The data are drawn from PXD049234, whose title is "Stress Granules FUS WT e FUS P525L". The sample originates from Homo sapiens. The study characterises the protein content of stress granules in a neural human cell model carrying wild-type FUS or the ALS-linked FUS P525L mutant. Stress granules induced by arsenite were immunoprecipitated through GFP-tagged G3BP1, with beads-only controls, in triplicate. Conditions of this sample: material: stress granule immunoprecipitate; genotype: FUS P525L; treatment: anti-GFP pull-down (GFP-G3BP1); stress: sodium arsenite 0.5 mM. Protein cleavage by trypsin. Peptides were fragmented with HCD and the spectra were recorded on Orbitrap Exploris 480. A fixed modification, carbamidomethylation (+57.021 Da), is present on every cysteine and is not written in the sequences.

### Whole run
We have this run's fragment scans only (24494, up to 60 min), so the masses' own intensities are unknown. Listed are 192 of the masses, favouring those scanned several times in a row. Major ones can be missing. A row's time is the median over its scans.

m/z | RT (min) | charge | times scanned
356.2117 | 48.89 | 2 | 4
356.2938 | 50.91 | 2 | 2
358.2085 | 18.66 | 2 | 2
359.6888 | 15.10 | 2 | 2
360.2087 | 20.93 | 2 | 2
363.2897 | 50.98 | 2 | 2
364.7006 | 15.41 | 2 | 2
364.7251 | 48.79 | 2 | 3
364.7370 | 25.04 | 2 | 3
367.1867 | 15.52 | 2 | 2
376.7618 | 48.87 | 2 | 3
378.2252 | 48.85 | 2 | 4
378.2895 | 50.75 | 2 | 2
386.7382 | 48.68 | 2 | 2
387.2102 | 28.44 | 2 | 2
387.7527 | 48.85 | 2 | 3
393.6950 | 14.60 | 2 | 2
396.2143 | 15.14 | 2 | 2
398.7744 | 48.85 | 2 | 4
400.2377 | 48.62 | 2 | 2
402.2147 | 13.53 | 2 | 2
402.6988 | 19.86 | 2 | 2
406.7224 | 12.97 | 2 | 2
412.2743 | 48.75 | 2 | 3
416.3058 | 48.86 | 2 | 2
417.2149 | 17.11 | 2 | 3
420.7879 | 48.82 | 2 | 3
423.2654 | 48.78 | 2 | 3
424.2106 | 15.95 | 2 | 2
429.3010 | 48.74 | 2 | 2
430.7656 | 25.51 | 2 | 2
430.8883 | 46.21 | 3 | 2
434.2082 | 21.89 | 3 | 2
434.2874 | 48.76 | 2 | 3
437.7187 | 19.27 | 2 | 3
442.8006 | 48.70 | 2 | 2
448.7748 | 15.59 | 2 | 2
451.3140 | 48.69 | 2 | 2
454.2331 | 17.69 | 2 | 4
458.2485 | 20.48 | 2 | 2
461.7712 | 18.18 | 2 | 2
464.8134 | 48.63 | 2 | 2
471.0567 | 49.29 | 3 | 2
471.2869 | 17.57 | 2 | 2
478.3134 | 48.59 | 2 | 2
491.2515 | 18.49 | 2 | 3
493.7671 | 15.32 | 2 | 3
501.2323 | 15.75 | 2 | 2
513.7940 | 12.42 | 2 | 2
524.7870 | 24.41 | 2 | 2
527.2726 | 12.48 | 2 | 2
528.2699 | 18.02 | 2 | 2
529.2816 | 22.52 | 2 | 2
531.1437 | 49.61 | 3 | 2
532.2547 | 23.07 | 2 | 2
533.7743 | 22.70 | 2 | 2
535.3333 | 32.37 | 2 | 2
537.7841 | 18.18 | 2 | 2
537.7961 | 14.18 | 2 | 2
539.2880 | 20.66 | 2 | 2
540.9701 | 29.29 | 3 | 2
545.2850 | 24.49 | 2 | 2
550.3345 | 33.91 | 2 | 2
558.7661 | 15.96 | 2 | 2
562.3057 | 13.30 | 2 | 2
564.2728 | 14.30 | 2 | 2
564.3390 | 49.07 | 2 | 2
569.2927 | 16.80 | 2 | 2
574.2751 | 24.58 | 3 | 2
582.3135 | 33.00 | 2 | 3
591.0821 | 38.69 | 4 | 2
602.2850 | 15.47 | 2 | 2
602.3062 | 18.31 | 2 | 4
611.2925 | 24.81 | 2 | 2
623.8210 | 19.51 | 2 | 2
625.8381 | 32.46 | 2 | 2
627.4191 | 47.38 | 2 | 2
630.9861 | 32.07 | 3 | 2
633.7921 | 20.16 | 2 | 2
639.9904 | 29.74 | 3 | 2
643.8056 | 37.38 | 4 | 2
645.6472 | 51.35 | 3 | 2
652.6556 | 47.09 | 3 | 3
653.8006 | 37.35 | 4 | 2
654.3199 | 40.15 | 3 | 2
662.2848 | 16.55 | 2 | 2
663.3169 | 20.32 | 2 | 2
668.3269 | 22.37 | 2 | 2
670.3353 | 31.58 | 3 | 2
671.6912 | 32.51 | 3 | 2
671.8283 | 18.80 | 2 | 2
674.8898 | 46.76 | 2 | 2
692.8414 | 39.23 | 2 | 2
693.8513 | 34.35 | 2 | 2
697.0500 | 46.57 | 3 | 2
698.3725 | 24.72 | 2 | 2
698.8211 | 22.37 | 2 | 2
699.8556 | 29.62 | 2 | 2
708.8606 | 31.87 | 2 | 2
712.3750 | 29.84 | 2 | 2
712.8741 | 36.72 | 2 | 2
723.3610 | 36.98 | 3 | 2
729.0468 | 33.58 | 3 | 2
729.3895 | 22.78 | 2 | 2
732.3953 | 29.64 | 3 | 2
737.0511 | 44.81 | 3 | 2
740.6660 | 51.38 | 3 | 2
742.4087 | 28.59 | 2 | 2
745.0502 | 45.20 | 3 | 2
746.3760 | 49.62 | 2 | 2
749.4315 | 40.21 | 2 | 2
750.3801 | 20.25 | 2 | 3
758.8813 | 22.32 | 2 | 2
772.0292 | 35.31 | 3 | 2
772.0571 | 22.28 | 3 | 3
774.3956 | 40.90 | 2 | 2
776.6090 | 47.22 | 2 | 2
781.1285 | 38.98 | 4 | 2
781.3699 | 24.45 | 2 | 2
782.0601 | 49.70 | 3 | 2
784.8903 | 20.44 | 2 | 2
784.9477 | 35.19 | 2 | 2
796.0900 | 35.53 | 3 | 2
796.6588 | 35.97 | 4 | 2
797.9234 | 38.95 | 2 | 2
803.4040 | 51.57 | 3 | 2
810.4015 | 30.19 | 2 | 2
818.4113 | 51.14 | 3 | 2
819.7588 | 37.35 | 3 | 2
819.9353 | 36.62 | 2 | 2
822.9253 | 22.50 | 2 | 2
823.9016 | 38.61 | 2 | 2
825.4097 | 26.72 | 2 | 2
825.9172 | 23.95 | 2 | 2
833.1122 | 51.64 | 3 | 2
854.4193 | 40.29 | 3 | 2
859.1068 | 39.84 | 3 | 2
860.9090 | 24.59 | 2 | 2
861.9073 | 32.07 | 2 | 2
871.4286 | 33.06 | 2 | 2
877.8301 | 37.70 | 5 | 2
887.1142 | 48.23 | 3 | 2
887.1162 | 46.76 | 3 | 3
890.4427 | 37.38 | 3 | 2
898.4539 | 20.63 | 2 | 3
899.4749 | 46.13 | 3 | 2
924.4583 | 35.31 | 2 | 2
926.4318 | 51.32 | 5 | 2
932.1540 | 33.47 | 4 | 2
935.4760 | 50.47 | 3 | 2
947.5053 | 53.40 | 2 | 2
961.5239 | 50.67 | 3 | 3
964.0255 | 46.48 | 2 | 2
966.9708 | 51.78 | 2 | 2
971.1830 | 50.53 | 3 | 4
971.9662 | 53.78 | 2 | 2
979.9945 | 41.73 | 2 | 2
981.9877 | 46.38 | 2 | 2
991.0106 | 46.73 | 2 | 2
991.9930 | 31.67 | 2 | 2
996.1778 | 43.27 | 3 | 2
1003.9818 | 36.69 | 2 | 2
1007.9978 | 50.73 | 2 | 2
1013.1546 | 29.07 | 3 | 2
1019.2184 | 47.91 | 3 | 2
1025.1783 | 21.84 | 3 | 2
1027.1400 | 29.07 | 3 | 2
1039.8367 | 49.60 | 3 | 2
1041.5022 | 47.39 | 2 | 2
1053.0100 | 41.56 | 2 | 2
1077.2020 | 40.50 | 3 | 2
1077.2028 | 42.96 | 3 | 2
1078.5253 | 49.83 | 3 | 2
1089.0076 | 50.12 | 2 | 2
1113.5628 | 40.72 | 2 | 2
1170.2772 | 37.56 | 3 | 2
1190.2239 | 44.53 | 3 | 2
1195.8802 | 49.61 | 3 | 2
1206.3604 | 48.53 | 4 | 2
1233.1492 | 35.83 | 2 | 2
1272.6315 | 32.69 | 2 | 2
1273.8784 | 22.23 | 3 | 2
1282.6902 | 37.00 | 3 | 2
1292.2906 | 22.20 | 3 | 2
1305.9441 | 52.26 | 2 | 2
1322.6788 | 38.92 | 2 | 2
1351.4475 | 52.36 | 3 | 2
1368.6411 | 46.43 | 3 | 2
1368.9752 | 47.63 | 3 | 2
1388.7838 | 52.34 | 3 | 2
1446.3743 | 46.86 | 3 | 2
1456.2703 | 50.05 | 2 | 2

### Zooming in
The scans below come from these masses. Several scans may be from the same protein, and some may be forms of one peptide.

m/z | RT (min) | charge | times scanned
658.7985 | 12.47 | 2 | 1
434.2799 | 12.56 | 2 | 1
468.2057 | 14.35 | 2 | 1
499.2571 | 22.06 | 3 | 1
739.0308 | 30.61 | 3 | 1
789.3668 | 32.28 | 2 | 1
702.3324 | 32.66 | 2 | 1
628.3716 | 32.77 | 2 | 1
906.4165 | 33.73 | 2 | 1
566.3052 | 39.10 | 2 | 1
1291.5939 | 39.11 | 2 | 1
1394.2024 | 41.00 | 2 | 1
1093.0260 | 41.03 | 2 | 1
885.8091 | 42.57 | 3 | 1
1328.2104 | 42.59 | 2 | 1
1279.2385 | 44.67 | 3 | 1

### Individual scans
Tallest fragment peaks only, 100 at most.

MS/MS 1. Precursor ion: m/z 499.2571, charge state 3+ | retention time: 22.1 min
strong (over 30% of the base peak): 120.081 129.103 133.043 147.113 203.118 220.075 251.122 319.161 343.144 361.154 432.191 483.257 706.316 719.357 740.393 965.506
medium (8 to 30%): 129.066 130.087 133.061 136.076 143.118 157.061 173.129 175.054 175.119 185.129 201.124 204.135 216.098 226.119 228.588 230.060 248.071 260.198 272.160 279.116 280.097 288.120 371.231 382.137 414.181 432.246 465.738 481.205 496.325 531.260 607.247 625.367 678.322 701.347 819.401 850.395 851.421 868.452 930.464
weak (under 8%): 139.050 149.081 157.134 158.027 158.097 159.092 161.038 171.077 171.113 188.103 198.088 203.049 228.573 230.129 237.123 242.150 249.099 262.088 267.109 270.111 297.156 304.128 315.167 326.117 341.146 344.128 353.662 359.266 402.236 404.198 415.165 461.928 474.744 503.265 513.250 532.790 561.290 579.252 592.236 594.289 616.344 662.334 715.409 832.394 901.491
Labelled peaks: 129.103 -> y1-H2O, 130.087 -> y1-NH3, 133.043 -> a1, 147.113 -> y1, 220.075 -> a2, 230.060 -> b2-H2O, 248.071 -> b2, 260.198 -> y2, 272.160 -> internal SLA, 341.146 -> internal PQD, 343.144 -> b3-H2O, 359.266 -> y3, 361.154 -> b3, 371.231 -> internal SLAV, 382.137 -> internal DEH, 404.198 -> a4, 414.181 -> b4-H2O, 432.191 -> b4, 474.744 -> y8-NH3(2+), 481.205 -> internal DEHV, 483.257 -> y8(2+), 496.325 -> y4, 503.265 -> a5, 513.250 -> b5-H2O, 531.260 -> b5, 532.790 -> y9(2+), 607.247 -> internal PQDEH, 616.344 -> y11-NH3(2+), 625.367 -> y5, 706.316 -> internal PQDEHV, 740.393 -> y6, 851.421 -> y7-NH3, 868.452 -> y7, 965.506 -> y8
Best hit: CSLAVPQDEHVIK
Posterior probability: 99%
From: Zinc finger CCCH domain-containing protein 7A (ZC3H7A, Q8IWR0)

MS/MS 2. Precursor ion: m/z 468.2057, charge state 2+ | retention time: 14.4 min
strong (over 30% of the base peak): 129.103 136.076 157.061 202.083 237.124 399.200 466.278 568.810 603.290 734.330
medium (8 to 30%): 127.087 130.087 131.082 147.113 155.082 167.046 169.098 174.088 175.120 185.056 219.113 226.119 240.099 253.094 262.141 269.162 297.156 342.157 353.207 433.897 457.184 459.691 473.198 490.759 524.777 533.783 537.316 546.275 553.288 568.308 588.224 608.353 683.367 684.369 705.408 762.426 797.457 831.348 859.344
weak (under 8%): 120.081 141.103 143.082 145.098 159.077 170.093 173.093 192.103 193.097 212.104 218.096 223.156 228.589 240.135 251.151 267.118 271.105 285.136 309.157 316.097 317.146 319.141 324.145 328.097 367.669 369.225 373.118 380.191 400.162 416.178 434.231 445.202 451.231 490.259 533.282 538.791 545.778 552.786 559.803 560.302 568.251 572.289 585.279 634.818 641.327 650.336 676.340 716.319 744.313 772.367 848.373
Labelled peaks: 120.081 -> F immonium, 129.103 -> y1-H2O, 130.087 -> y1-NH3, 147.113 -> y1, 174.088 -> a2, 185.056 -> b2-NH3, 202.083 -> b2, 262.141 -> y2, 316.097 -> b3-NH3, 342.157 -> internal GFH, 367.669 -> y6(2+), 373.118 -> b4-NH3, 399.200 -> y3, 400.162 -> internal FHD, 416.178 -> y7-NH3(2+), 457.184 -> internal GFHD, 459.691 -> parent-NH3(2+), 473.198 -> internal MGFH, 585.279 -> y5-H2O, 603.290 -> y5, 716.319 -> y6-H2O, 734.330 -> y6, 831.348 -> y7-NH3, 848.373 -> y7
Best hit: SNMGFHDK
Posterior probability: 99%
From: Zinc finger CCCH domain-containing protein 7A (ZC3H7A, Q8IWR0)

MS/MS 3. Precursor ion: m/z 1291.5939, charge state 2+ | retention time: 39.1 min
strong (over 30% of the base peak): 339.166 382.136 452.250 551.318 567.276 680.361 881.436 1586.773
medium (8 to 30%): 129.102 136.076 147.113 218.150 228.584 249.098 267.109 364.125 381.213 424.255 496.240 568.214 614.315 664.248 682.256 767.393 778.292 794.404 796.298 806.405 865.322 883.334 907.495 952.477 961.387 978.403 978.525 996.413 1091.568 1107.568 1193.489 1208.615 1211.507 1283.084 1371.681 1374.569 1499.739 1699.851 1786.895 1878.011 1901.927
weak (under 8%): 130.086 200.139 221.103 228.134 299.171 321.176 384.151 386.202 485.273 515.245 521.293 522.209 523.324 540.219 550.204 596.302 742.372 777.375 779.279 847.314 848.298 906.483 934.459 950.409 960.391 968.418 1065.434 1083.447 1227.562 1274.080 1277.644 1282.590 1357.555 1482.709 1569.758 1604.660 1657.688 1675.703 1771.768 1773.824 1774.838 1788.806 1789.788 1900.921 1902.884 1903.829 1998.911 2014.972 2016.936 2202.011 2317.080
Labelled peaks: 129.102 -> y1-H2O, 130.086 -> y1-NH3, 136.076 -> Y immonium, 147.113 -> y1, 200.139 -> y2-H2O, 218.150 -> y2, 228.134 -> internal LN, 249.098 -> b2-H2O, 267.109 -> b2, 299.171 -> internal ALN, 364.125 -> b3-H2O, 381.213 -> y3, 382.136 -> b3, 496.240 -> y4, 540.219 -> a4, 550.204 -> b4-H2O, 567.276 -> y5, 568.214 -> b4, 596.302 -> y11-NH3(2+), 664.248 -> b5-H2O, 680.361 -> y6, 682.256 -> b5, 777.375 -> y7-NH3, 778.292 -> b6-H2O, 779.279 -> b6-NH3, 794.404 -> y7, 796.298 -> b6, 865.322 -> b7-H2O, 883.334 -> b7, 907.495 -> y8, 968.418 -> a8, 978.403 -> b8-H2O, 978.525 -> y9, 996.413 -> b8, 1065.434 -> b9-H2O, 1083.447 -> b9, 1107.568 -> y10, 1193.489 -> b10-H2O, 1208.615 -> y11, 1211.507 -> b10, 1282.590 -> parent-H2O(2+), 1283.084 -> parent-NH3(2+), 1357.555 -> b11-NH3, 1371.681 -> y12, 1374.569 -> b11, 1482.709 -> y13-NH3, 1499.739 -> y13, 1586.773 -> y14, 1604.660 -> b13, 1657.688 -> b14-H2O, 1675.703 -> b14, 1699.851 -> y15, 1771.768 -> b15-NH3, 1786.895 -> y16, 1900.921 -> y17, 1901.927 -> y17 13C, 2014.972 -> y18
Best hit: EHDWNNSISQYTEALNIADYAK
Posterior probability: 99%
From: Zinc finger CCCH domain-containing protein 7A (ZC3H7A, Q8IWR0)

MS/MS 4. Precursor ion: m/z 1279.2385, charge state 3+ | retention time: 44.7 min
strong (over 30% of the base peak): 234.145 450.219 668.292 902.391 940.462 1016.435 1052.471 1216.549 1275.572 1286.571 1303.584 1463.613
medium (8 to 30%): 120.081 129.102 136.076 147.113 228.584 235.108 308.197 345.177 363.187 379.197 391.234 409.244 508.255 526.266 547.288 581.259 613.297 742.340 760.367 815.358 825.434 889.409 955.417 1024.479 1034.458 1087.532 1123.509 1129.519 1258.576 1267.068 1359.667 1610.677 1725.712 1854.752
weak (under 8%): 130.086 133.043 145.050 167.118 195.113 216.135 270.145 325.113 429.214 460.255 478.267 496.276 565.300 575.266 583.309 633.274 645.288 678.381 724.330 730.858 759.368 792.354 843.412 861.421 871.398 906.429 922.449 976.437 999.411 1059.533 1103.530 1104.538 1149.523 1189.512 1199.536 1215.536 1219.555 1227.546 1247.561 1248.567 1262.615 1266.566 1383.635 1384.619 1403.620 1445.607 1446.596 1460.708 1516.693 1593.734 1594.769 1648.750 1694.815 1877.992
Labelled peaks: 120.081 -> F immonium, 129.102 -> y1-H2O, 130.086 -> y1-NH3, 133.043 -> C(cam) immonium, 136.076 -> Y immonium, 147.113 -> y1, 167.118 -> internal PP-CO, 195.113 -> internal PP, 216.135 -> y2-H2O, 234.145 -> y2, 235.108 -> b2, 308.197 -> internal PPL, 345.177 -> y3-H2O, 363.187 -> y3, 379.197 -> internal PPPS, 409.244 -> internal PPLT, 429.214 -> b4, 450.219 -> y4, 496.276 -> internal PPLTS, 508.255 -> b5-H2O, 526.266 -> b5, 581.259 -> y5, 583.309 -> internal PPLTSS, 613.297 -> b6, 645.288 -> internal PPSFSE, 668.292 -> y6, 760.367 -> b7, 815.358 -> y7, 902.391 -> y8, 976.437 -> b9, 999.411 -> y9-NH3, 1016.435 -> y9, 1123.509 -> b10, 1129.519 -> y10, 1216.549 -> y11, 1258.576 -> a11, 1266.566 -> y23-H2O(2+), 1267.068 -> y23-NH3(2+), 1275.572 -> y23(2+), 1286.571 -> b11, 1303.584 -> y12, 1383.635 -> b12, 1445.607 -> y13-H2O, 1446.596 -> y13-NH3, 1463.613 -> y13, 1610.677 -> y14, 1694.815 -> b15, 1725.712 -> y15, 1854.752 -> y16
Best hit: YAPPPSFSEFYPPLTSSLEDFCSSLNSFSMSESK
Posterior probability: 95%
From: Zinc finger CCCH domain-containing protein 7A (ZC3H7A, Q8IWR0)

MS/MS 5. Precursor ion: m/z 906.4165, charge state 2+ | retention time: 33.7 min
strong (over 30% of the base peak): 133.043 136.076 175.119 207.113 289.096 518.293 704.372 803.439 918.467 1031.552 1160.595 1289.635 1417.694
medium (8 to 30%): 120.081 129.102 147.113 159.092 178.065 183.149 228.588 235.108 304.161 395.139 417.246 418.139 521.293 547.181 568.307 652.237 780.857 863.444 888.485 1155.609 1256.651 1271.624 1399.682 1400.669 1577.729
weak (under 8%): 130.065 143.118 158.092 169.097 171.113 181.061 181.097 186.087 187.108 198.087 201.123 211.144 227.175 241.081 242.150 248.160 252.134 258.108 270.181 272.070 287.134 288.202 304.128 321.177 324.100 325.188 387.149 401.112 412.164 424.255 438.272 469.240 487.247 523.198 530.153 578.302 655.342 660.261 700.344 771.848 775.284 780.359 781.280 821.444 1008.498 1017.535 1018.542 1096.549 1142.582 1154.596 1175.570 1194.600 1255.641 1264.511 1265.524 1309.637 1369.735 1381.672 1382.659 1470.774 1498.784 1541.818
Labelled peaks: 133.043 -> C(cam) immonium, 136.076 -> Y immonium, 158.092 -> y1-NH3, 159.092 -> W immonium, 175.119 -> y1, 207.113 -> a2, 235.108 -> b2, 258.108 -> internal QE, 287.134 -> y2-NH3, 289.096 -> internal CQ, 304.161 -> y2, 324.100 -> internal YC, 387.149 -> internal QEE, 395.139 -> b3, 417.246 -> y3, 418.139 -> internal CQE, 518.293 -> y4, 523.198 -> b4, 547.181 -> internal CQEE, 652.237 -> b5, 700.344 -> y11-H2O(2+), 704.372 -> y5, 780.359 -> y12-H2O(2+), 780.857 -> y12-NH3(2+), 781.280 -> b6, 803.439 -> y6, 918.467 -> y7, 1031.552 -> y8, 1142.582 -> y9-H2O, 1160.595 -> y9, 1271.624 -> y10-H2O, 1289.635 -> y10, 1399.682 -> y11-H2O, 1400.669 -> y11-NH3, 1417.694 -> y11, 1577.729 -> y12
Best hit: AYCQEEIDVWTLER
Posterior probability: 99%
From: Zinc finger CCCH domain-containing protein 7A (ZC3H7A, Q8IWR0)

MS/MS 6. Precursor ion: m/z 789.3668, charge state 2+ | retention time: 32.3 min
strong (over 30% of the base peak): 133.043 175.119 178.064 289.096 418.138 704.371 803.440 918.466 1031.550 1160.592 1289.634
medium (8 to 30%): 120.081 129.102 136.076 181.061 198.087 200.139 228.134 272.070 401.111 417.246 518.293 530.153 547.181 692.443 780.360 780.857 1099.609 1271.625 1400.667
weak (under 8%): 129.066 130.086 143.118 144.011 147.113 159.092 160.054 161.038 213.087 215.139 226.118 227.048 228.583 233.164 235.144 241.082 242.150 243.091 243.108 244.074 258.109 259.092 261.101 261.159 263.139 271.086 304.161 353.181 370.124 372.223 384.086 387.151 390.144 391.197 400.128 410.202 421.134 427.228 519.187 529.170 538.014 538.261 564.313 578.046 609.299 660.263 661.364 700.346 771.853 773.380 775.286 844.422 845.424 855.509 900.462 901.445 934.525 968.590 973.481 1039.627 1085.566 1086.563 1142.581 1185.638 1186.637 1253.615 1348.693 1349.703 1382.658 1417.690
Compared with scan 5, the neutral mass is about 234.10 Da lighter. The peaks in common include that scan's y4, y5, y6, y7, y8, y9, y10 and y11. Moved by the same mass: that scan's b4 to 289.096 (b2 here), b5 to 418.138 (b3 here), b6 to 547.181 (b4 here).
Labelled peaks: 133.043 -> a1, 159.092 -> W immonium, 175.119 -> y1, 215.139 -> internal TL, 241.082 -> internal EE-H2O, 258.109 -> internal QE, 259.092 -> internal EE, 261.101 -> a2, 271.086 -> b2-H2O, 272.070 -> b2-NH3, 289.096 -> b2, 304.161 -> y2, 387.151 -> internal QEE, 390.144 -> a3, 400.128 -> b3-H2O, 401.111 -> b3-NH3, 417.246 -> y3, 418.138 -> b3, 518.293 -> y4, 519.187 -> a4, 529.170 -> b4-H2O, 530.153 -> b4-NH3, 547.181 -> b4, 660.263 -> b5, 700.346 -> y11-H2O(2+), 704.371 -> y5, 775.286 -> b6, 780.360 -> parent-H2O(2+), 780.857 -> parent-NH3(2+), 803.440 -> y6, 900.462 -> y7-H2O, 901.445 -> y7-NH3, 918.466 -> y7, 1031.550 -> y8, 1142.581 -> y9-H2O, 1160.592 -> y9, 1271.625 -> y10-H2O, 1289.634 -> y10, 1400.667 -> y11-NH3, 1417.690 -> y11
Best hit: CQEEIDVWTLER
Posterior probability: 99%
From: Zinc finger CCCH domain-containing protein 7A (ZC3H7A, Q8IWR0)

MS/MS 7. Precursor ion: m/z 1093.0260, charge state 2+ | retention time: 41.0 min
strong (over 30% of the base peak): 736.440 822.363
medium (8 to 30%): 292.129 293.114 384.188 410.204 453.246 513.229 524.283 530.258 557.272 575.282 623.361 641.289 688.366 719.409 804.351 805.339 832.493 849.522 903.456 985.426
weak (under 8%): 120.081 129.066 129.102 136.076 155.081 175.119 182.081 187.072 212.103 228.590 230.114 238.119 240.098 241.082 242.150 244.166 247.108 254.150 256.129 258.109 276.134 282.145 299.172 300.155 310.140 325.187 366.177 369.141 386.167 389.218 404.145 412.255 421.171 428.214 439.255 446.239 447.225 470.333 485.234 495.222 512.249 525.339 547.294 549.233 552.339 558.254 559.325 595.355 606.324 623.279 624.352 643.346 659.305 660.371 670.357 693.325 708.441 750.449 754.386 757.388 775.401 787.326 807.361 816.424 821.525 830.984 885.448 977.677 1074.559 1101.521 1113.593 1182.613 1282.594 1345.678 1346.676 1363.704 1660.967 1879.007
Labelled peaks: 120.081 -> F immonium, 136.076 -> Y immonium, 155.081 -> internal PG, 182.081 -> y1, 187.072 -> b2, 212.103 -> internal TQ-H2O, 230.114 -> internal TQ, 238.119 -> internal PGT-H2O, 240.098 -> internal QE-H2O, 242.150 -> internal LQ, 256.129 -> internal PGT, 258.109 -> internal QE, 276.134 -> internal QF, 282.145 -> b3-H2O, 292.129 -> y2-H2O, 293.114 -> y2-NH3, 299.172 -> internal GLQ, 300.155 -> b3, 310.140 -> y2, 384.188 -> internal PGTQ, 386.167 -> internal QEQ, 389.218 -> internal LQF, 410.204 -> b4-H2O, 421.171 -> y3-H2O, 428.214 -> b4, 446.239 -> internal GLQF, 513.229 -> internal PGTQE, 549.233 -> y4-H2O, 557.272 -> b5-H2O, 558.254 -> b5-NH3, 575.282 -> b5, 641.289 -> internal PGTQEQ, 660.371 -> a6, 670.357 -> b6-H2O, 688.366 -> b6, 804.351 -> y7-H2O, 805.339 -> y7-NH3, 816.424 -> b7, 822.363 -> y7, 885.448 -> b8-H2O, 903.456 -> b8, 985.426 -> y8, 1113.593 -> b10, 1182.613 -> b11-H2O, 1282.594 -> y11, 1345.678 -> b12-H2O, 1346.676 -> b12-H2O 13C
Best hit: EGLQFIQSPLSYPGTQEQY
Posterior probability: 99%
From: Zinc finger CCCH domain-containing protein 7A (ZC3H7A, Q8IWR0)

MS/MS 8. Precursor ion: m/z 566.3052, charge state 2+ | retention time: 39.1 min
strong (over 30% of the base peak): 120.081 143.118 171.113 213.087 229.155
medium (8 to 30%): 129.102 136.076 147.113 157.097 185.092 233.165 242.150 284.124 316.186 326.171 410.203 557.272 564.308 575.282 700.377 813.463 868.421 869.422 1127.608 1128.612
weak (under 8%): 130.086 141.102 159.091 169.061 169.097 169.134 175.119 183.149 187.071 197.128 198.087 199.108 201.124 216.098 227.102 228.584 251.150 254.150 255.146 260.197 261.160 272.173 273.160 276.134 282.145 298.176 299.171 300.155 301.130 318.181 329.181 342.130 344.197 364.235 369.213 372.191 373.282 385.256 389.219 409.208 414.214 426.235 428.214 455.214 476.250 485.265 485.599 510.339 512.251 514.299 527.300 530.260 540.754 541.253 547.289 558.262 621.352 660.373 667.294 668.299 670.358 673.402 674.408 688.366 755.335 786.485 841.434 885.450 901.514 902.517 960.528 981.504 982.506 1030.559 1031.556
Compared with scan 7, the neutral mass is about 1053.44 Da lighter. Shared peaks include scan 7's b2, b3, b4, b5 and b6. Moved by the same mass: that scan's y11 to 229.155 (y2 here).
Labelled peaks: 120.081 -> F immonium, 169.061 -> b2-H2O, 187.071 -> b2, 229.155 -> y2, 282.145 -> b3-H2O, 298.176 -> y3-H2O, 299.171 -> internal GLQ, 300.155 -> b3, 316.186 -> y3, 329.181 -> internal IQS, 389.219 -> internal LQF, 410.203 -> b4-H2O, 426.235 -> y4-H2O, 428.214 -> b4, 476.250 -> internal FIQS, 547.289 -> a5, 557.272 -> b5-H2O, 575.282 -> b5, 660.373 -> a6, 670.358 -> b6-H2O, 688.366 -> b6, 885.450 -> b8-H2O, 982.506 -> b9-H2O
Best hit: EGLQFIQSPL
Posterior probability: 99%
From: Zinc finger CCCH domain-containing protein 7A (ZC3H7A, Q8IWR0)

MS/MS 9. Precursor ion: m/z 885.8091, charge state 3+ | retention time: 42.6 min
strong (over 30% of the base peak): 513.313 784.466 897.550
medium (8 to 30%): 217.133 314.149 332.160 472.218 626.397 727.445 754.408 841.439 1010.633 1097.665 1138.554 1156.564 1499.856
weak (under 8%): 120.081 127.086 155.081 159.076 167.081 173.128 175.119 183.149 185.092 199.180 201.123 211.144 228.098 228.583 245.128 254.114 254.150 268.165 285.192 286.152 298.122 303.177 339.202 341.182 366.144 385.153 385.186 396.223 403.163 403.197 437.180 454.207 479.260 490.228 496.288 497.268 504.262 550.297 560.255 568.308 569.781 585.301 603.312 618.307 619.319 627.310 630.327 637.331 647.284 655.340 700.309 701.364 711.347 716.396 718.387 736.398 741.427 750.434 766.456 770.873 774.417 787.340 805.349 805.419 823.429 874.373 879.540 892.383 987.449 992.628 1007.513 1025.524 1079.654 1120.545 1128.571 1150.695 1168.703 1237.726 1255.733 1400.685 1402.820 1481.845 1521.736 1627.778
Labelled peaks: 120.081 -> F immonium, 127.086 -> a2, 155.081 -> b2, 159.076 -> internal AS, 167.081 -> internal SP-H2O, 173.128 -> internal SL-CO, 175.119 -> y1, 183.149 -> internal PL-CO, 185.092 -> internal SP, 201.123 -> internal SL, 211.144 -> internal PL, 217.133 -> internal PF-CO, 245.128 -> internal PF, 268.165 -> b3, 286.152 -> y3-NH3, 303.177 -> y3, 314.149 -> internal PFS-H2O, 332.160 -> internal PFS, 339.202 -> internal PLQ, 396.223 -> b4, 403.163 -> internal SPSM, 403.197 -> internal PFSA, 479.260 -> b5-H2O, 490.228 -> internal PFSAS, 496.288 -> y5-NH3, 497.268 -> b5, 513.313 -> y5, 550.297 -> b6-H2O, 560.255 -> internal PSMPF, 568.308 -> b6, 603.312 -> internal PFSASL, 626.397 -> y6, 637.331 -> b7-H2O, 647.284 -> internal PSMPFS, 655.340 -> b7, 727.445 -> y7, 736.398 -> b8-H2O, 741.427 -> y15-H2O(2+), 750.434 -> y15(2+), 754.408 -> b8, 766.456 -> y8-H2O, 784.466 -> y8, 823.429 -> b9-H2O, 841.439 -> b9, 879.540 -> y9-H2O, 897.550 -> y9, 992.628 -> y10-H2O, 1007.513 -> b11-H2O, 1010.633 -> y10, 1025.524 -> b11, 1079.654 -> y11-H2O, 1097.665 -> y11, 1128.571 -> a12, 1138.554 -> b12-H2O, 1150.695 -> y12-H2O, 1156.564 -> b12, 1168.703 -> y12, 1237.726 -> y13-H2O, 1255.733 -> y13, 1400.685 -> b14, 1481.845 -> y15-H2O, 1499.856 -> y15, 1627.778 -> b17-H2O
Best hit: GPLQTASVSPSMPFSASLLGTLPIGAR
Posterior probability: 99%
From: Zinc finger CCCH domain-containing protein 7A (ZC3H7A, Q8IWR0)

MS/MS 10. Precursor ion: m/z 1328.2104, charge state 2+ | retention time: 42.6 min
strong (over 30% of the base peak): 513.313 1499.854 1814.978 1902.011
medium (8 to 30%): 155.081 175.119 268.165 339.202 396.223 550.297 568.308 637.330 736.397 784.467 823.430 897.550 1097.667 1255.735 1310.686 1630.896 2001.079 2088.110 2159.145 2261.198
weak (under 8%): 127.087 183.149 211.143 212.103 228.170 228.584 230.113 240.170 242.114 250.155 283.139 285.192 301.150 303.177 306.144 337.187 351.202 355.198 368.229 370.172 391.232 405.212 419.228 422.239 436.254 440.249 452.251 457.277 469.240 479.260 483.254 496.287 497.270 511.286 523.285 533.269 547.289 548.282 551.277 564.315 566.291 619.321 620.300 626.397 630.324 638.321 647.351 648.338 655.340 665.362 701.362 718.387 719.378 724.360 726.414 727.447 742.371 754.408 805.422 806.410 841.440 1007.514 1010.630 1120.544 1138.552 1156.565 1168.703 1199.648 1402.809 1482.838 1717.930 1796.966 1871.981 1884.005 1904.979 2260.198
The same neutral mass as scan 9, in a different charge state and at about the same time. Recurring here: that scan's y7, y8, y9, y10, y11, y12, y13 and y15.
Labelled peaks: 127.087 -> a2, 155.081 -> b2, 175.119 -> y1, 183.149 -> internal PL-CO, 211.143 -> internal PL, 212.103 -> internal QT-H2O, 230.113 -> internal QT, 240.170 -> a3, 250.155 -> b3-H2O, 268.165 -> b3, 283.139 -> internal QTA-H2O, 301.150 -> internal QTA, 303.177 -> y3, 306.144 -> internal FSA, 339.202 -> internal PLQ, 368.229 -> a4, 396.223 -> b4, 440.249 -> internal PLQT, 479.260 -> b5-H2O, 496.287 -> y5-NH3, 497.270 -> b5, 511.286 -> internal PLQTA, 513.313 -> y5, 550.297 -> b6-H2O, 551.277 -> b6-NH3, 568.308 -> b6, 626.397 -> y6, 637.330 -> b7-H2O, 655.340 -> b7, 726.414 -> a8, 727.447 -> y7, 736.397 -> b8-H2O, 754.408 -> b8, 784.467 -> y8, 823.430 -> b9-H2O, 841.440 -> b9, 897.550 -> y9, 1007.514 -> b11-H2O, 1010.630 -> y10, 1097.667 -> y11, 1138.552 -> b12-H2O, 1156.565 -> b12, 1168.703 -> y12, 1255.735 -> y13, 1402.809 -> y14, 1482.838 -> y15-NH3, 1499.854 -> y15, 1630.896 -> y16, 1717.930 -> y17, 1796.966 -> y18-H2O, 1814.978 -> y18, 1884.005 -> y19-H2O, 1902.011 -> y19, 2001.079 -> y20, 2088.110 -> y21, 2159.145 -> y22, 2260.198 -> y23, 2261.198 -> y23 13C
Best hit: GPLQTASVSPSMPFSASLLGTLPIGAR
Posterior probability: 99%
From: Zinc finger CCCH domain-containing protein 7A (ZC3H7A, Q8IWR0)

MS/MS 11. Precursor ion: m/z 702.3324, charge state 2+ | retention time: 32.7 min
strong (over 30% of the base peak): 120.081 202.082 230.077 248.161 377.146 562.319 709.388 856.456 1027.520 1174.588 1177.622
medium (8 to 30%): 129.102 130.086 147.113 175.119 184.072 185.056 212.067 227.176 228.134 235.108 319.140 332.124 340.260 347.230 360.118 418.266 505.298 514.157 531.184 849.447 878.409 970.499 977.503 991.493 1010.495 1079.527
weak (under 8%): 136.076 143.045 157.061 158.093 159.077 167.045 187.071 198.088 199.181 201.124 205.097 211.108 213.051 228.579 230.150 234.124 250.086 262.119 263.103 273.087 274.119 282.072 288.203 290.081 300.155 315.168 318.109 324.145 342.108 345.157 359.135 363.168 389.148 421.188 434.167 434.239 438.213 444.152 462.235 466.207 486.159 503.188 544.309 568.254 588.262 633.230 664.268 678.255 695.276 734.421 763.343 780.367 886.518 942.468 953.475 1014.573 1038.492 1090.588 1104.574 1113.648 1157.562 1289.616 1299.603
Labelled peaks: 120.081 -> F immonium, 129.102 -> y1-H2O, 130.086 -> y1-NH3, 147.113 -> y1, 159.077 -> internal SA, 201.124 -> internal VT, 202.082 -> a2, 205.097 -> internal FG, 212.067 -> b2-H2O, 213.051 -> b2-NH3, 230.077 -> b2, 230.150 -> y2-H2O, 234.124 -> internal NF-CO, 235.108 -> internal DF-CO, 248.161 -> y2, 262.119 -> internal NF, 263.103 -> internal DF, 315.168 -> internal GSAV, 319.140 -> internal FGN, 347.230 -> y3, 359.135 -> b3-H2O, 360.118 -> b3-NH3, 363.168 -> internal FGSA, 377.146 -> b3, 418.266 -> y4, 434.167 -> b4, 466.207 -> internal FGNF, 505.298 -> y5, 531.184 -> b5-NH3, 544.309 -> y6-H2O, 562.319 -> y6, 678.255 -> b6-NH3, 695.276 -> b6, 709.388 -> y7, 856.456 -> y8, 953.475 -> y9-NH3, 970.499 -> y9, 1010.495 -> y10-NH3, 1027.520 -> y10, 1157.562 -> y11-NH3, 1174.588 -> y11, 1289.616 -> y12
Best hit: NDFGNFFGSAVTK
Posterior probability: 99%
From: Zinc finger CCCH domain-containing protein 7A (ZC3H7A, Q8IWR0)

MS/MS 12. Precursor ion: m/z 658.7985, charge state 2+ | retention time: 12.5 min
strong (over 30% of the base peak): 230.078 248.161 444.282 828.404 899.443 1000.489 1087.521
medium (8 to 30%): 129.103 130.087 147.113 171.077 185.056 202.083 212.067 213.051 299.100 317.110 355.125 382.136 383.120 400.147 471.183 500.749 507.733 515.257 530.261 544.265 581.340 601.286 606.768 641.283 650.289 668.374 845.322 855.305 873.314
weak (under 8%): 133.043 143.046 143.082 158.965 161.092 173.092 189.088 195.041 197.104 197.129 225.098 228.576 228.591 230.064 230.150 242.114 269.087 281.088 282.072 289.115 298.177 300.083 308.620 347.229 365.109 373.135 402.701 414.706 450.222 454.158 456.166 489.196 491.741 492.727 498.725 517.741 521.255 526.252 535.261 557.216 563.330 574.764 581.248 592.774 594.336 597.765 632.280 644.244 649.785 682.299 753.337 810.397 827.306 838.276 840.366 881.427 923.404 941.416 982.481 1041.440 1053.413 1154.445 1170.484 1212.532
Labelled peaks: 129.103 -> y1-H2O, 130.087 -> y1-NH3, 133.043 -> C(cam) immonium, 147.113 -> y1, 161.092 -> internal ST-CO, 171.077 -> internal ST-H2O, 173.092 -> internal TA, 189.088 -> internal ST, 197.104 -> internal SH-CO, 197.129 -> internal PV, 202.083 -> a2, 212.067 -> b2-H2O, 213.051 -> b2-NH3, 225.098 -> internal SH, 230.078 -> b2, 230.150 -> y2-H2O, 248.161 -> y2, 289.115 -> a3, 298.177 -> internal PVT, 299.100 -> b3-H2O, 300.083 -> b3-NH3, 317.110 -> b3, 347.229 -> y3, 400.147 -> b4-H2O, 414.706 -> y7(2+), 444.282 -> y4, 450.222 -> y8(2+), 456.166 -> internal ACSH, 471.183 -> b5-H2O, 489.196 -> b5, 491.741 -> y9-H2O(2+), 500.749 -> y9(2+), 535.261 -> y10-H2O(2+), 544.265 -> y10(2+), 563.330 -> y5-H2O, 581.340 -> y5, 592.774 -> y11-NH3(2+), 601.286 -> y11(2+), 650.289 -> parent-NH3(2+), 668.374 -> y6, 810.397 -> y7-H2O, 828.404 -> y7, 845.322 -> a8, 855.305 -> b8-H2O, 873.314 -> b8, 881.427 -> y8-H2O, 899.443 -> y8, 982.481 -> y9-H2O, 1000.489 -> y9, 1087.521 -> y10, 1170.484 -> b11
Best hit: DNSTACSHPVTK
Posterior probability: 99%
From: Zinc finger CCCH domain-containing protein 7A (ZC3H7A, Q8IWR0)

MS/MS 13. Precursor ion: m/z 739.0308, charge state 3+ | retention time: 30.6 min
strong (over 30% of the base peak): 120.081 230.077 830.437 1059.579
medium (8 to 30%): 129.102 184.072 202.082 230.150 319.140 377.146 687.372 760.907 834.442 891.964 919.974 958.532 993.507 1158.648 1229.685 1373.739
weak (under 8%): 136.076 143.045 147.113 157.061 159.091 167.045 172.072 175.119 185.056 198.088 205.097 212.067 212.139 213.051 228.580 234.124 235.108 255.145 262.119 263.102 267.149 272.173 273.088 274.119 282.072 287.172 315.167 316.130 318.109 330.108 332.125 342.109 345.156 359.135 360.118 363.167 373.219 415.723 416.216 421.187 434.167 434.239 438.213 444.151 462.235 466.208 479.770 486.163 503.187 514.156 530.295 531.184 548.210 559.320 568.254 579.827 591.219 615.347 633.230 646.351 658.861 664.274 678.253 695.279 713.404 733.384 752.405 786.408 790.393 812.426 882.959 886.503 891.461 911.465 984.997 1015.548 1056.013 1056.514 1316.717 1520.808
Against scan 11, this peptide measures about 811.42 Da heavier. Shared peaks include that scan's b2, b3, b4 and b6. Moved by the same mass: scan 11's y1 to 958.532 (y9 here), y2 to 1059.579 (y10 here), y3 to 1158.648 (y11 here), y4 to 1229.685 (y12 here), y5 to 1316.717 (y13 here).
Labelled peaks: 120.081 -> F immonium, 172.072 -> internal GN, 175.119 -> y1, 202.082 -> a2, 205.097 -> internal FG, 212.067 -> b2-H2O, 212.139 -> internal TK-H2O, 213.051 -> b2-NH3, 230.077 -> b2, 230.150 -> internal TK, 234.124 -> internal NF-CO, 235.108 -> internal DF-CO, 255.145 -> y2-NH3, 262.119 -> internal NF, 263.102 -> internal DF, 272.173 -> y2, 315.167 -> y6-NH3(2+), 319.140 -> internal FGN, 359.135 -> b3-H2O, 360.118 -> b3-NH3, 363.167 -> internal FGSA, 373.219 -> y3, 377.146 -> b3, 415.723 -> y8(2+), 434.167 -> b4, 466.208 -> internal FGNF, 479.770 -> y9(2+), 530.295 -> y10(2+), 531.184 -> b5-NH3, 548.210 -> b5, 559.320 -> y5, 579.827 -> y11(2+), 615.347 -> y12(2+), 646.351 -> y6, 658.861 -> y13(2+), 678.253 -> b6-NH3, 687.372 -> y14(2+), 695.279 -> b6, 733.384 -> y7, 760.907 -> y15(2+), 812.426 -> y8-H2O, 830.437 -> y8, 834.442 -> y16(2+), 891.461 -> y17(2+), 891.964 -> y17(2+) 13C, 911.465 -> y18-NH3(2+), 919.974 -> y18(2+), 958.532 -> y9, 984.997 -> y19-NH3(2+), 993.507 -> y19(2+), 1059.579 -> y10, 1158.648 -> y11, 1229.685 -> y12, 1316.717 -> y13, 1373.739 -> y14, 1520.808 -> y15
Best hit: NDFGNFFGSAVTKPSSSVTPR
Posterior probability: 99%
From: Zinc finger CCCH domain-containing protein 7A (ZC3H7A, Q8IWR0)

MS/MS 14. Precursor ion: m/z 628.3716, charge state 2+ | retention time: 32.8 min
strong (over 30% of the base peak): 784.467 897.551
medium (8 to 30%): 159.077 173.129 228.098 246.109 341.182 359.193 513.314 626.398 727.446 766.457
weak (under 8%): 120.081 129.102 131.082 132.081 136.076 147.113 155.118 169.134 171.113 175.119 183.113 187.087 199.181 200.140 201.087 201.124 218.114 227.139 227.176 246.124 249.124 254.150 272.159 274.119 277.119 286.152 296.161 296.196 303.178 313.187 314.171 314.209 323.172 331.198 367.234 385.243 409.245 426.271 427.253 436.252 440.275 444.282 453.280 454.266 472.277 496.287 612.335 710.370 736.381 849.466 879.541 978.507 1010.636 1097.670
Against scan 9, the neutral mass is about 1399.68 Da lighter. Shared peaks include that scan's y3, y5, y6, y7, y8, y9, y10 and y11.
Labelled peaks: 131.082 -> a2, 159.077 -> b2, 171.113 -> internal LG, 173.129 -> internal SL-CO, 175.119 -> y1, 183.113 -> internal SL-H2O, 199.181 -> internal LL-CO, 201.124 -> internal SL, 218.114 -> a3, 227.176 -> internal LL, 228.098 -> b3-H2O, 246.109 -> b3, 254.150 -> internal ASL-H2O, 272.159 -> internal ASL, 286.152 -> y3-NH3, 296.196 -> internal SLL-H2O, 303.178 -> y3, 314.209 -> internal SLL, 331.198 -> a4, 341.182 -> b4-H2O, 359.193 -> b4, 385.243 -> internal ASLL, 440.275 -> y9-H2O(2+), 444.282 -> a5, 454.266 -> b5-H2O, 472.277 -> b5, 496.287 -> y5-NH3, 513.314 -> y5, 612.335 -> b7-H2O, 626.398 -> y6, 727.446 -> y7, 766.457 -> y8-H2O, 784.467 -> y8, 879.541 -> y9-H2O, 897.551 -> y9, 1010.636 -> y10, 1097.670 -> y11
Best hit: SASLLGTLPIGAR
Posterior probability: 99%
From: Zinc finger CCCH domain-containing protein 7A (ZC3H7A, Q8IWR0)

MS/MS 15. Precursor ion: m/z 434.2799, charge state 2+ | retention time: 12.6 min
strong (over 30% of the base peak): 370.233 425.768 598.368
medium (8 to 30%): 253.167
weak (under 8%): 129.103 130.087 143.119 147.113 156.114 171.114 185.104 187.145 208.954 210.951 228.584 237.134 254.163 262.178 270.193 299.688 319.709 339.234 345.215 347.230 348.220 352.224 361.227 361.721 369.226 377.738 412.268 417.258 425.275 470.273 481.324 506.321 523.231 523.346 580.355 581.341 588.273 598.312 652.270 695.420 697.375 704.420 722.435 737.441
Labelled peaks: 129.103 -> y1-H2O, 130.087 -> y1-NH3, 147.113 -> y1, 253.167 -> b2-NH3, 254.163 -> internal RP, 262.178 -> b4(2+), 270.193 -> b2, 299.688 -> y5(2+), 345.215 -> y3, 352.224 -> b6-H2O(2+), 361.227 -> b6(2+), 369.226 -> y6-NH3(2+), 377.738 -> y6(2+), 425.275 -> parent-H2O(2+), 425.768 -> parent-NH3(2+), 506.321 -> b4-NH3, 523.346 -> b4, 580.355 -> y5-H2O, 581.341 -> y5-NH3, 598.368 -> y5, 704.420 -> b6-NH3, 737.441 -> y6-NH3
Best hit: IRPRPTK
Posterior probability: 95%
From: Zinc finger CCCH domain-containing protein 7A (ZC3H7A, Q8IWR0) (or a close relative)

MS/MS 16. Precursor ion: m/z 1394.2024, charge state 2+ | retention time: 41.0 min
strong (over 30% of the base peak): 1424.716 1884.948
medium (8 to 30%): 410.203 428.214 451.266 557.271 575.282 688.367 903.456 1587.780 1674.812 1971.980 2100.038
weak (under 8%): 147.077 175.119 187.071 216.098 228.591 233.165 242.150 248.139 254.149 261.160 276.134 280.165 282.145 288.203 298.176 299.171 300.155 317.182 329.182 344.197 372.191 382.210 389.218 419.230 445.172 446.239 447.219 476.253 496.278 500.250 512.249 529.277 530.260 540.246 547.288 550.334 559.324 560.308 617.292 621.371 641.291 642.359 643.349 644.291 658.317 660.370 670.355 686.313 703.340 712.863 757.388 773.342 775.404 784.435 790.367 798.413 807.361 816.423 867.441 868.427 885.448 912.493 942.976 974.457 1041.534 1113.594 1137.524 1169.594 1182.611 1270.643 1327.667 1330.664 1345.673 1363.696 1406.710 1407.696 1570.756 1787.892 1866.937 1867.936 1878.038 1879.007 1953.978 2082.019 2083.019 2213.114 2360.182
Compared with scan 7, the neutral mass is about 602.35 Da heavier. Shared peaks include scan 7's b2, b3, b4, b5, b6, b7, b8 and b10. Shifted by that mass: that scan's y1 to 784.435 (y6 here), y2 to 912.493 (y7 here), y7 to 1424.716 (y12 here), y8 to 1587.780 (y13 here), y11 to 1884.948 (y16 here).
Labelled peaks: 175.119 -> y1, 187.071 -> b2, 216.098 -> internal QS, 233.165 -> internal FI-CO, 242.150 -> internal LQ, 248.139 -> internal QF-CO, 261.160 -> internal FI, 276.134 -> internal QF, 280.165 -> internal SPL-H2O, 282.145 -> b3-H2O, 288.203 -> y2, 298.176 -> internal SPL, 299.171 -> internal GLQ, 300.155 -> b3, 329.182 -> internal IQS, 389.218 -> internal LQF, 410.203 -> b4-H2O, 428.214 -> b4, 446.239 -> internal GLQF, 451.266 -> y3, 476.253 -> internal FIQS, 547.288 -> a5, 550.334 -> y4, 557.271 -> b5-H2O, 575.282 -> b5, 621.371 -> y5, 641.291 -> internal PGTQEQ, 660.370 -> a6, 670.355 -> b6-H2O, 688.367 -> b6, 712.863 -> y12(2+), 784.435 -> y6, 798.413 -> b7-H2O, 816.423 -> b7, 885.448 -> b8-H2O, 903.456 -> b8, 912.493 -> y7, 942.976 -> y16(2+), 1041.534 -> y8, 1113.594 -> b10, 1169.594 -> y9, 1182.611 -> b11-H2O, 1270.643 -> y10, 1327.667 -> y11, 1345.673 -> b12-H2O, 1363.696 -> b12, 1406.710 -> y12-H2O, 1407.696 -> y12-NH3, 1424.716 -> y12, 1570.756 -> y13-NH3, 1587.780 -> y13, 1674.812 -> y14, 1787.892 -> y15, 1866.937 -> y16-H2O, 1867.936 -> y16-NH3, 1884.948 -> y16, 1953.978 -> y17-H2O, 1971.980 -> y17, 2082.019 -> y18-H2O, 2083.019 -> y18-NH3, 2100.038 -> y18, 2213.114 -> y19, 2360.182 -> y20
Best hit: EGLQFIQSPLSYPGTQEQYAVYLR
Posterior probability: 99%
From: Zinc finger CCCH domain-containing protein 7A (ZC3H7A, Q8IWR0)

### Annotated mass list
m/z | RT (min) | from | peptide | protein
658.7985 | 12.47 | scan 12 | DNSTACSHPVTK | ZC3H7A
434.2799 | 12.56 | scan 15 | IRPRPTK | ZC3H7A (or a close relative)
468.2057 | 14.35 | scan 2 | SNMGFHDK | ZC3H7A
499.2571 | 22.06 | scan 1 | CSLAVPQDEHVIK | ZC3H7A
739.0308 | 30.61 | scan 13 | NDFGNFFGSAVTKPSSSVTPR | ZC3H7A
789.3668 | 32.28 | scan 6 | CQEEIDVWTLER | ZC3H7A
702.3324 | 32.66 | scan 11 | NDFGNFFGSAVTK | ZC3H7A
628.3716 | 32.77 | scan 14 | SASLLGTLPIGAR | ZC3H7A
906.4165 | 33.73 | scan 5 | AYCQEEIDVWTLER | ZC3H7A
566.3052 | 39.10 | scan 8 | EGLQFIQSPL | ZC3H7A
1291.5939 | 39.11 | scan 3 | EHDWNNSISQYTEALNIADYAK | ZC3H7A
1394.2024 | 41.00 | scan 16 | EGLQFIQSPLSYPGTQEQYAVYLR | ZC3H7A
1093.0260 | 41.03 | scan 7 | EGLQFIQSPLSYPGTQEQY | ZC3H7A
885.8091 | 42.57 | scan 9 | GPLQTASVSPSMPFSASLLGTLPIGAR | ZC3H7A
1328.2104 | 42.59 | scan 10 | GPLQTASVSPSMPFSASLLGTLPIGAR | ZC3H7A
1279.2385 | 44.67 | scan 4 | YAPPPSFSEFYPPLTSSLEDFCSSLNSFSMSESK | ZC3H7A

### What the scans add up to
- Scans 1, 2, 3, 4, 5, 6, 7, 8, 9, 10, 11, 12, 13, 14, 15 and 16: 15 peptides of Zinc finger CCCH domain-containing protein 7A (ZC3H7A, Q8IWR0). These scans cover residues 17-40, 56-77, 100-107, 149-161, 308-368, 413-433, 490-496, 524-537 and 589-600 of its 971 residues. 1 of the peptides could also come from a close relative.